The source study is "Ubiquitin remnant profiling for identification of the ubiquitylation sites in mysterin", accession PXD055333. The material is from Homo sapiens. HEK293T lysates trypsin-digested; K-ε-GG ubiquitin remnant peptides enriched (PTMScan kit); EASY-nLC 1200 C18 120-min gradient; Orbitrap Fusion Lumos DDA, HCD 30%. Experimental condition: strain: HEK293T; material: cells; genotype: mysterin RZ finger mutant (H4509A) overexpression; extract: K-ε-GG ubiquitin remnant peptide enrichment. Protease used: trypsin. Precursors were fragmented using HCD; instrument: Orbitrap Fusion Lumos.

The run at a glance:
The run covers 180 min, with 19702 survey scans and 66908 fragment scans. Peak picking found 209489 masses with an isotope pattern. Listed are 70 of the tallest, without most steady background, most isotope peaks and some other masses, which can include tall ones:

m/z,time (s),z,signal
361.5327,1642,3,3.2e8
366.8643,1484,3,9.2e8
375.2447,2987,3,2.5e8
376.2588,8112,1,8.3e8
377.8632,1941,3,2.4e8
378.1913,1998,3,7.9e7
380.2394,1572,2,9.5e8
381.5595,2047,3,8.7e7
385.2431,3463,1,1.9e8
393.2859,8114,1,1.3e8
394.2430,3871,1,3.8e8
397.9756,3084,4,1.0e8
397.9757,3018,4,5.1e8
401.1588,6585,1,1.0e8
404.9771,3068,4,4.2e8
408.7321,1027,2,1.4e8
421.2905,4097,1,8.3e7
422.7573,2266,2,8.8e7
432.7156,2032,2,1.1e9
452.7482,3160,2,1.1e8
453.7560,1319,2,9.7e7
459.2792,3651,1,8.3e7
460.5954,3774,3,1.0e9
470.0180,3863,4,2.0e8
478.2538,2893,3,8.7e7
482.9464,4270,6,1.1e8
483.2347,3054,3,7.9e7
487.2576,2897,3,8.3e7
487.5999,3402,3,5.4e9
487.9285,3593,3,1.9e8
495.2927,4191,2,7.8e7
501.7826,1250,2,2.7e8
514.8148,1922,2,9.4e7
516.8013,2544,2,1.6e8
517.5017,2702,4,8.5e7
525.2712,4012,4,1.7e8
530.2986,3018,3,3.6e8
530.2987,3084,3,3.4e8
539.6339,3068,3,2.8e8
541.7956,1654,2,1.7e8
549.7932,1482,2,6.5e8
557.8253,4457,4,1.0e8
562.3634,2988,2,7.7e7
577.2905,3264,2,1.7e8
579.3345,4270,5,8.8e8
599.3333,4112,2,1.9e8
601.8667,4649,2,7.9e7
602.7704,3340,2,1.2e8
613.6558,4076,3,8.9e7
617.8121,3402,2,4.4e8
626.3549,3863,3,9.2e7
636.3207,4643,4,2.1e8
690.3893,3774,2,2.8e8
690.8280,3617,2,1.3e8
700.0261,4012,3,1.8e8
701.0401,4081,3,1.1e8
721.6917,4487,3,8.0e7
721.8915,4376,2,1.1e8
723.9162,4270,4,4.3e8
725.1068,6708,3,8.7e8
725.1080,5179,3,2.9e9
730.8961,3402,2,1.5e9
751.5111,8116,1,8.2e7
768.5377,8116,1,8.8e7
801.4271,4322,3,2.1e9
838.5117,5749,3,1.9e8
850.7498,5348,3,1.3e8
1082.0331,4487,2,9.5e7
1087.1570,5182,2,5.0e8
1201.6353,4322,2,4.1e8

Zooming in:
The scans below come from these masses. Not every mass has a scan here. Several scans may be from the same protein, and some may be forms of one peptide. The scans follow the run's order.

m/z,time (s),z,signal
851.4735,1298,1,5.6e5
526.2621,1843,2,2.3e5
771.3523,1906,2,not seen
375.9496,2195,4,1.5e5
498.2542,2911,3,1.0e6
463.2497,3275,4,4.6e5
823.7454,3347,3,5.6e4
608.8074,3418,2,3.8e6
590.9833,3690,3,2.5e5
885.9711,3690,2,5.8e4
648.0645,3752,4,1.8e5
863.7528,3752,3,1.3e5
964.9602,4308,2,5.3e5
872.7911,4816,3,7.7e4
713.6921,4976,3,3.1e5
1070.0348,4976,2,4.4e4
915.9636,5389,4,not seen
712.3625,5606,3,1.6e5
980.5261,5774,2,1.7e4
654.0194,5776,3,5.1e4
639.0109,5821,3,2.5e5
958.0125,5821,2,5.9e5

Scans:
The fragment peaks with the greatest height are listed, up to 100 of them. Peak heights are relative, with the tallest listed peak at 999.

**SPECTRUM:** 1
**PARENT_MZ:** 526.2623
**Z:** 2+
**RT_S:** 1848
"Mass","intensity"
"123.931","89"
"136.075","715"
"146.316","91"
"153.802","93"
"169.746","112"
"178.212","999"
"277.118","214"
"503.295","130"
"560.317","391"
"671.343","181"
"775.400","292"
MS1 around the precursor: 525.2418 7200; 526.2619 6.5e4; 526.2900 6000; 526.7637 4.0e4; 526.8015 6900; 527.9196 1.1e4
Marked peaks:
m/z 503.30: y4
m/z 560.32: y5
m/z 775.40: y7
m/z 277.12: b2
m/z 671.34: y6-NH3
m/z 136.08: Imm-Y
Best match: (ac)-AYSQGGGK(gg)K - 75%; (ac)-AYSQGGGKK(gg) - 10%
Protein: Histone deacetylase 2 (HDAC2, Q92769)

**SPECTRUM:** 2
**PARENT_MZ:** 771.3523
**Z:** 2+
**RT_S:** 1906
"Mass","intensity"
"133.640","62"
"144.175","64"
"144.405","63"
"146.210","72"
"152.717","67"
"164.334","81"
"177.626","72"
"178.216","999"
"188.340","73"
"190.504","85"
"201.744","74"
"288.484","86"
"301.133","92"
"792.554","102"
Marked peaks:
m/z 301.13: b2
Best match: YHPDK(gg)NPNEGEK - 50%; YHPDKNPNEGEK(gg) - 10%
Protein: DnaJ homolog subfamily A member 1 (DNAJA1, P31689), if the peptide is right

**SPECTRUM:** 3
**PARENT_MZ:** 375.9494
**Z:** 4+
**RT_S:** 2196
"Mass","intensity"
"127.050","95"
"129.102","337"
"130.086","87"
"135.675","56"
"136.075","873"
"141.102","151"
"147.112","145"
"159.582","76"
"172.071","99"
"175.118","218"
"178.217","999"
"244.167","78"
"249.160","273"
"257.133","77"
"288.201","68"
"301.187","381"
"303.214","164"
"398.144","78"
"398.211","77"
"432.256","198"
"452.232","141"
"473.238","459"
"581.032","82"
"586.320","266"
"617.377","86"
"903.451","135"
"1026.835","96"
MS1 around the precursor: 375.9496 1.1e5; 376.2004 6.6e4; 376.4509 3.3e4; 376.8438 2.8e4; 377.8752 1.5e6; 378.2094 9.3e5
Marked peaks: -
Best match: not identified

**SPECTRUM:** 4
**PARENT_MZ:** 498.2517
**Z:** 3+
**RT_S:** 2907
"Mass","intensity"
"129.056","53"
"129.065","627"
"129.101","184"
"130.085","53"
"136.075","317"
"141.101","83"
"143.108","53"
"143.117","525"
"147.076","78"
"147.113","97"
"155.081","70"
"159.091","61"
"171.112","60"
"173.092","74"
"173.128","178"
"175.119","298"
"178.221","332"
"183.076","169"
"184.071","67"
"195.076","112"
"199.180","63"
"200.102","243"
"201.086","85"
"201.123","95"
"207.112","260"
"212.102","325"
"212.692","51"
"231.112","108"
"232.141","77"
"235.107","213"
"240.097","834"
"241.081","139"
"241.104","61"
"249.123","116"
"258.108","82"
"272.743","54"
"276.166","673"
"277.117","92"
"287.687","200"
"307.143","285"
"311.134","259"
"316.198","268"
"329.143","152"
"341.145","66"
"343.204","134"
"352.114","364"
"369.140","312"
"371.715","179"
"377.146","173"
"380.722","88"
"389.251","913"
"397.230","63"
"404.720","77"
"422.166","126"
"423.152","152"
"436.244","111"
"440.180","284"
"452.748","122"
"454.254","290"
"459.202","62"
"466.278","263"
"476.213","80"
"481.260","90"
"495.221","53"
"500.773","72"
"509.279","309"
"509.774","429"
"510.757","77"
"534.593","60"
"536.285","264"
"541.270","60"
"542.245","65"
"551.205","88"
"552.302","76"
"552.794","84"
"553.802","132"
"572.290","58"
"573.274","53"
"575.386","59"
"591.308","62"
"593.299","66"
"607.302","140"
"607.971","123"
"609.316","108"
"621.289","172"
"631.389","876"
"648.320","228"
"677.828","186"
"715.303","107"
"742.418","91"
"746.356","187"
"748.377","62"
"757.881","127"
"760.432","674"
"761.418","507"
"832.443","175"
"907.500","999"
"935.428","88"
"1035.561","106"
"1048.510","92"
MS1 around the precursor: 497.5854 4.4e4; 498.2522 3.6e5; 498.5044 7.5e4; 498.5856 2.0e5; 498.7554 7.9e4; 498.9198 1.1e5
Marked peaks:
m/z 175.12: y1
m/z 276.17: y2
m/z 389.25: y3
m/z 631.39: y4
m/z 316.20: y4++
m/z 760.43: y5
m/z 380.72: y5++
m/z 907.50: y6
m/z 454.25: y6++
m/z 1035.56: y7
m/z 553.80: y8++
m/z 258.11: b2
m/z 742.42: y5-H2O
m/z 371.72: y5-H2O++
m/z 509.28: y7-H2O++
m/z 509.77: y7-NH3++
m/z 609.32: y9-H2O++
m/z 240.10: b2-H2O
m/z 241.08: b2-NH3
m/z 369.14: b3-H2O
m/z 440.18: b4-H2O
m/z 715.30: b6-H2O
m/z 173.09: internal EA-CO
m/z 183.08: internal EA-H2O
m/z 200.10: internal AQ
m/z 201.09: internal EA
m/z 249.12: internal FE-CO
m/z 277.12: internal FE
m/z 311.13: internal QEA-H2O
m/z 329.14: internal QEA
m/z 476.21: internal EAQF
Best match: EQEAQFEK(gg)LTR - 99%
Protein: Catenin delta-1 (CTNND1, O60716)

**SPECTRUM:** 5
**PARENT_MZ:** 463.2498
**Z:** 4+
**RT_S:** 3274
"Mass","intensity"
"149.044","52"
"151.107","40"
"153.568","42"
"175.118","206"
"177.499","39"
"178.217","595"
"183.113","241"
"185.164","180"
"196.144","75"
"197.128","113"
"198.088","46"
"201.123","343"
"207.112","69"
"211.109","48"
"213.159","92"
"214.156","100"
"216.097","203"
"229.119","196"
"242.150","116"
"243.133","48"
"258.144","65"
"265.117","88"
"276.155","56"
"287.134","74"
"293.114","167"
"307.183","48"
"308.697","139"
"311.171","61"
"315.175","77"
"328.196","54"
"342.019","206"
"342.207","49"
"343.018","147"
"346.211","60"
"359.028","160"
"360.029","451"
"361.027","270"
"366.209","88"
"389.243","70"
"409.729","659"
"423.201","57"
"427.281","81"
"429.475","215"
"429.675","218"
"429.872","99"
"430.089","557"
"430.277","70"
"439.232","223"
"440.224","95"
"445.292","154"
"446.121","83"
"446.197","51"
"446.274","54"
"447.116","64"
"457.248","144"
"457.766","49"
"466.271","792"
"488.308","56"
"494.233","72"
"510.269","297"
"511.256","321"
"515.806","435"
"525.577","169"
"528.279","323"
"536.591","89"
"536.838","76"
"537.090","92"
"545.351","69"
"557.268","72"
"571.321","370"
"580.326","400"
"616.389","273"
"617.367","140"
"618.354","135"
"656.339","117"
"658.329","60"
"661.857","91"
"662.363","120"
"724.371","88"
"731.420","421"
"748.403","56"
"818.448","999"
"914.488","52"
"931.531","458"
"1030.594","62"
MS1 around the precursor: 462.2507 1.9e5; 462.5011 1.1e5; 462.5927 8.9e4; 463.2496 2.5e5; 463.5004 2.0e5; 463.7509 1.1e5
Marked peaks:
m/z 175.12: y1
m/z 545.35: y3
m/z 616.39: y4
m/z 308.70: y4++
m/z 731.42: y5
m/z 366.21: y5++
m/z 818.45: y6
m/z 409.73: y6++
m/z 931.53: y7
m/z 466.27: y7++
m/z 1030.59: y8
m/z 515.81: y8++
m/z 580.33: y9++
m/z 661.86: y10++
m/z 242.15: b2
m/z 528.28: b5
m/z 571.32: y9-H2O++
m/z 311.17: b3-H2O
m/z 439.23: b4-H2O
m/z 510.27: b5-H2O
m/z 511.26: b5-NH3
m/z 214.16: a2
m/z 183.11: internal IS-H2O
m/z 185.16: internal VL-CO
m/z 198.09: internal SQ-H2O
m/z 201.12: internal IS
m/z 211.11: internal EV-H2O
m/z 213.16: internal VL
m/z 216.10: internal SQ
m/z 229.12: internal EV
m/z 265.12: internal YE-CO
m/z 287.13: internal SQA
m/z 293.11: internal YE
m/z 662.36: y10++ 13C
Best match: QISQAYEVLSDAK(gg)KR - 65%; QISQAYEVLSDAKK(gg)R - 30%
Protein: DnaJ homolog subfamily A member 1 (DNAJA1, P31689)

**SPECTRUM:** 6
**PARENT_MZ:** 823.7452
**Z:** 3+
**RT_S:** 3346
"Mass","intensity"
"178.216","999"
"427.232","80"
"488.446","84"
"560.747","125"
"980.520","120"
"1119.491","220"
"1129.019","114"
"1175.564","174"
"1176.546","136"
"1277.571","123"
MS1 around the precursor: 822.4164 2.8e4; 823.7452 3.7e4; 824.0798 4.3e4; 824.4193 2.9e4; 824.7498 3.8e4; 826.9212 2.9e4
Marked peaks:
m/z 1119.49: y10
m/z 1277.57: y12
m/z 1129.02: y20++
m/z 980.52: b8
Best match: IVPGNEK(gg)QIVGTPVNSEDSDTR - 60%
Protein: Deoxynucleotidyltransferase terminal-interacting protein 2 (DNTTIP2, Q5QJE6), if the peptide is right

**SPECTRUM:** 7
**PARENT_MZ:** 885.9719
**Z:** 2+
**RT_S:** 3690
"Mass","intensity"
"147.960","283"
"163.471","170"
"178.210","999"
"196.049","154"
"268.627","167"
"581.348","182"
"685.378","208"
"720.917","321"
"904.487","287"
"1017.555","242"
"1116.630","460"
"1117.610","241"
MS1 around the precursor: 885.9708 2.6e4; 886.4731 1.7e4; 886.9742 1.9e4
Marked peaks:
m/z 904.49: y7
m/z 1017.56: y8
m/z 1116.63: y9
m/z 720.92: y13++
Best match: SQDPGAVVLGK(gg)SLTER - 90%
Protein: Phospholipid-transporting ATPase IA (ATP8A1, Q9Y2Q0)

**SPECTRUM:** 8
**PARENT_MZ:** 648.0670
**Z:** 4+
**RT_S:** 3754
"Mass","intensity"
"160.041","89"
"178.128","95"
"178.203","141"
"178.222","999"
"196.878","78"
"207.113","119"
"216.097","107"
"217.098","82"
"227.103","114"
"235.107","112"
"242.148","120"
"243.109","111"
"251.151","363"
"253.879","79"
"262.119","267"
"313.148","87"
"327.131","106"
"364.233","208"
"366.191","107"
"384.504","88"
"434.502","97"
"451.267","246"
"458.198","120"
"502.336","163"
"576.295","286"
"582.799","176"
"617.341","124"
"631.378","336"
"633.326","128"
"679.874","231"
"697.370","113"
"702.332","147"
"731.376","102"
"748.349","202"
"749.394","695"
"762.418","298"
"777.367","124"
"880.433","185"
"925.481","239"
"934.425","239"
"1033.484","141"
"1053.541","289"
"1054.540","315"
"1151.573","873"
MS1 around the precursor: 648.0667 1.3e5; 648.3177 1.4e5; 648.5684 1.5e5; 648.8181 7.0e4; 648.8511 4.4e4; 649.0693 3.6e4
Marked peaks:
m/z 502.34: y3
m/z 631.38: y4
m/z 762.42: y5
m/z 925.48: y6
m/z 1151.57: y8
m/z 576.30: y8++
m/z 251.15: b2
m/z 364.23: b3
m/z 451.27: b4
m/z 749.39: b7
m/z 880.43: b8
m/z 617.34: b6-H2O
m/z 366.19: b7-H2O++
m/z 216.10: internal TN
m/z 227.10: internal PE
m/z 243.11: internal NQ
m/z 313.15: internal NTP
m/z 458.20: internal TNQN
Best match: LHISPSNMTNQNTPEYMEK(gg)IK - 95%
Protein: Histone deacetylase 2 (HDAC2, Q92769)

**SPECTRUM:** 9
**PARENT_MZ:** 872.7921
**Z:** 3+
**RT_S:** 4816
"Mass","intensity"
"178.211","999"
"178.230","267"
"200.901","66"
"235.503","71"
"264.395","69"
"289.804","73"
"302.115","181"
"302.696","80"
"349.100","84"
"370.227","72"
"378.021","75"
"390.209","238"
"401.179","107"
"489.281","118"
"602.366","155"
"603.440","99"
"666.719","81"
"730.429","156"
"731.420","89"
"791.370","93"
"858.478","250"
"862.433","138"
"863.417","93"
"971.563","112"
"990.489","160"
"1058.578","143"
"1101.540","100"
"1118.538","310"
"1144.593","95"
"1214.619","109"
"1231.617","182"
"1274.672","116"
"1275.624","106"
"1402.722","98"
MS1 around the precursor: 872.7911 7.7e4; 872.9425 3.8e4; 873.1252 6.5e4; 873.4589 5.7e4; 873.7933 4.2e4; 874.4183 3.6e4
Marked peaks:
m/z 390.21: y3
m/z 489.28: y4
m/z 602.37: y5
m/z 730.43: y6
m/z 858.48: y7
m/z 971.56: y8
m/z 1058.58: y9
m/z 1274.67: y11
m/z 1402.72: y12
m/z 1101.54: b9
m/z 1214.62: b10
Best match: SSQLK(gg)NLSELQDTSLQQLVSQR - 90%
Protein: Deoxynucleotidyltransferase terminal-interacting protein 2 (DNTTIP2, Q5QJE6)

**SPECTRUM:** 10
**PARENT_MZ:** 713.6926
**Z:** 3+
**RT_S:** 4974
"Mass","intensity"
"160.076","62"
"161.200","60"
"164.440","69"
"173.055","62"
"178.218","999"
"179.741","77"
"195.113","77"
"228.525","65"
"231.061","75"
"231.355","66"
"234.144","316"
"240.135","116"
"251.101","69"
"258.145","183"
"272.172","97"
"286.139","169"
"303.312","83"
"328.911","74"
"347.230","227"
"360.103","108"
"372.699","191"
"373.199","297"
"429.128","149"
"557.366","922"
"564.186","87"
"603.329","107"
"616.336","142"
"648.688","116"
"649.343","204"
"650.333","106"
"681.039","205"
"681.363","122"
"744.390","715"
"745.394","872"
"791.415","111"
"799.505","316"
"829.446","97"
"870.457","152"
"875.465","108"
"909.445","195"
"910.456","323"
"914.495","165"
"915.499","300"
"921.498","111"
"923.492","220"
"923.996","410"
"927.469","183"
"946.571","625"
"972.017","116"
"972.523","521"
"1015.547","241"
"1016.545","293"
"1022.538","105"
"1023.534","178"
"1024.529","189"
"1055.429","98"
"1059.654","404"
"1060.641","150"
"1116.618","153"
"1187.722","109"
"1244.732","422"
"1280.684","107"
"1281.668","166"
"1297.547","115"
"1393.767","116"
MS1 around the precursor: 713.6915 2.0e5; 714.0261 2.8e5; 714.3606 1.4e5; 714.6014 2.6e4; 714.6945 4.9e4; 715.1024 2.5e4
Marked peaks:
m/z 234.14: y2
m/z 347.23: y3
m/z 557.37: y5
m/z 799.51: y6
m/z 946.57: y7
m/z 1059.65: y8
m/z 1187.72: y9
m/z 1244.73: y10
m/z 927.47: y15++
m/z 173.06: b2
m/z 286.14: b3
m/z 258.15: a3
m/z 360.10: internal DDE
Best match: DGIDDESYGQIFK(gg)PIISK - 99%
Protein: Histone deacetylase 2 (HDAC2, Q92769)

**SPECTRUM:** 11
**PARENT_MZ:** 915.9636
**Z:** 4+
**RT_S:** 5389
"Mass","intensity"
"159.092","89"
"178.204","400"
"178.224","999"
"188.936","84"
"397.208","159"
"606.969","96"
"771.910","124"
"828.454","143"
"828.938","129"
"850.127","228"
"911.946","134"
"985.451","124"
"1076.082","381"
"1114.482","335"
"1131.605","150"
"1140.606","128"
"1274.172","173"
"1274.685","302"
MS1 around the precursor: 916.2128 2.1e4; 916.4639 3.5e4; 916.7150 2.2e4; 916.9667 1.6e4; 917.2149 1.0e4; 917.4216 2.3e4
Marked peaks:
m/z 771.91: y12++
m/z 828.45: y13++
m/z 1076.08: y18++
m/z 1140.61: y19++
m/z 1274.17: y22++
m/z 985.45: b9
m/z 1114.48: b10
m/z 1131.61: y19-H2O++
m/z 397.21: internal EPGL
Best match: ITFHGEGDQEPGLEPGDIIIVLDQK(gg)DHAVFTR - 60%
Protein: DnaJ homolog subfamily A member 1 (DNAJA1, P31689), if the peptide is right

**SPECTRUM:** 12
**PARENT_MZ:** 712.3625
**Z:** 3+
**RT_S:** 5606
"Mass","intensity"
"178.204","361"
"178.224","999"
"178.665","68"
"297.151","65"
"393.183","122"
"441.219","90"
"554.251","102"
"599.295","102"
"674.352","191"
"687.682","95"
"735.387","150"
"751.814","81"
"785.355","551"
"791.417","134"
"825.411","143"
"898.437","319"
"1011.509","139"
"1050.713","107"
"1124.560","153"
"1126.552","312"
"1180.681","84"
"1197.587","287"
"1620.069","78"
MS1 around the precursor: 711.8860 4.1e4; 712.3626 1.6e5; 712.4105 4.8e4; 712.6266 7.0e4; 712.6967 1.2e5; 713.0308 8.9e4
Marked peaks:
m/z 441.22: y3
m/z 785.36: y6
m/z 393.18: y6++
m/z 898.44: y7
m/z 1126.55: y9
m/z 1197.59: y10
m/z 599.30: y10++
m/z 791.42: y14++
m/z 554.25: b4
m/z 825.41: b7
m/z 1124.56: b10
Best match: (pyro)-QEK(gg)ALSAIADLLTNEHER - 90%
Protein: Catenin delta-1 (CTNND1, O60716)

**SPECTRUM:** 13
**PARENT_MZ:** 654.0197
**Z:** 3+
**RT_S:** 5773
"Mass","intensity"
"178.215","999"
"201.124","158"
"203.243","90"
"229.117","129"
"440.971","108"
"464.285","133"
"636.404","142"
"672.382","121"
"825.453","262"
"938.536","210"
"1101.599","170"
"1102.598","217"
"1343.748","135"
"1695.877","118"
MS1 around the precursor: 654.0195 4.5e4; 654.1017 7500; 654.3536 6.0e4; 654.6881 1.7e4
Marked peaks:
m/z 464.29: y4
m/z 825.45: y7
m/z 938.54: y8
m/z 1101.60: y9
m/z 1343.75: y10
m/z 672.38: y10++
m/z 229.12: b2
m/z 201.12: a2
m/z 1102.60: y9 13C
Best match: LN(deam)SSTIK(gg)YLDFVFAVK - 90%
Protein: Isoform LAMP-2B of Lysosome-associated membrane glycoprotein 2 (LAMP2, P13473-2) (or a close relative)

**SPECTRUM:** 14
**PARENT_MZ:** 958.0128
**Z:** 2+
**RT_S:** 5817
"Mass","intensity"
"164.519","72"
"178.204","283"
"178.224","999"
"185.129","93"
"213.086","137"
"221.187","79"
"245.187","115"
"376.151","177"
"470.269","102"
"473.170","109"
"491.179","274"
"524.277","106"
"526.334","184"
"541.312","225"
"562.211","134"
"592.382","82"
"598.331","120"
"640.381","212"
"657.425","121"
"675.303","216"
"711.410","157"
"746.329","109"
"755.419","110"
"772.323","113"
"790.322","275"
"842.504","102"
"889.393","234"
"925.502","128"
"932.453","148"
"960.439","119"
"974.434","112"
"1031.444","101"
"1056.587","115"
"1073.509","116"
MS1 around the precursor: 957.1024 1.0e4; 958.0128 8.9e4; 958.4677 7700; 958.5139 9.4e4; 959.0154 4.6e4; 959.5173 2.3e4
Marked peaks:
m/z 245.19: y2
m/z 657.43: y5
m/z 842.50: y7
m/z 1056.59: y9
m/z 185.13: b2
m/z 675.30: b6
m/z 746.33: b7
m/z 974.43: b9
m/z 1073.51: b10
Best match: LAPDYDALDVANK(gg)IGII - 99%
Protein: Large ribosomal subunit protein uL23 (RPL23A, P62750)

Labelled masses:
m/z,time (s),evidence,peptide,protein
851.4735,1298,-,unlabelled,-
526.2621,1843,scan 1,(ac)-AYSQGGGK(gg)K (site uncertain),HDAC2
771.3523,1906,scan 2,YHPDK(gg)NPNEGEK (uncertain),"DNAJA1, if the peptide is right"
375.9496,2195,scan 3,unlabelled,-
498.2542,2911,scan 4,EQEAQFEK(gg)LTR,CTNND1
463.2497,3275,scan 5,QISQAYEVLSDAK(gg)KR (site uncertain),DNAJA1
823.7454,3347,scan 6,IVPGNEK(gg)QIVGTPVNSEDSDTR (uncertain),"DNTTIP2, if the peptide is right"
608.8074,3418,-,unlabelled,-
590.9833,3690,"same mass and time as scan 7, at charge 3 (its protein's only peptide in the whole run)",SQDPGAVVLGK(gg)SLTER,ATP8A1 (rests on one peptide)
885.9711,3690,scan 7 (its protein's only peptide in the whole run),SQDPGAVVLGK(gg)SLTER,ATP8A1 (rests on one peptide)
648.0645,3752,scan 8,LHISPSNMTNQNTPEYMEK(gg)IK,HDAC2
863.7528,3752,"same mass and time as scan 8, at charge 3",LHISPSNMTNQNTPEYMEK(gg)IK,HDAC2
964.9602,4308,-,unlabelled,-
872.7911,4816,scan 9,SSQLK(gg)NLSELQDTSLQQLVSQR,DNTTIP2
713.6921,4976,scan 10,DGIDDESYGQIFK(gg)PIISK,HDAC2
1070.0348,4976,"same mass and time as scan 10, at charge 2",DGIDDESYGQIFK(gg)PIISK,HDAC2
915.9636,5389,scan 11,ITFHGEGDQEPGLEPGDIIIVLDQK(gg)DHAVFTR (uncertain),"DNAJA1, if the peptide is right"
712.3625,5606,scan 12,(pyro)-QEK(gg)ALSAIADLLTNEHER,CTNND1
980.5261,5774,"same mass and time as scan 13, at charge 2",LN(deam)SSTIK(gg)YLDFVFAVK,LAMP2 (or a close relative)
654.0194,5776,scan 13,LN(deam)SSTIK(gg)YLDFVFAVK,LAMP2 (or a close relative)
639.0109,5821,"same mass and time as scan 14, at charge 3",LAPDYDALDVANK(gg)IGII,RPL23A
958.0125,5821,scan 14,LAPDYDALDVANK(gg)IGII,RPL23A

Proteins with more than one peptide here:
- Scans 1, 8 and 10: 3 peptides of Histone deacetylase 2 (HDAC2, Q92769). These scans cover residues 2-10, 231-248 and 344-364 of its 488 residues.
- Scans 4 and 12: 2 peptides of Catenin delta-1 (CTNND1, O60716). These scans cover residues 18-28 and 708-725 of its 968 residues.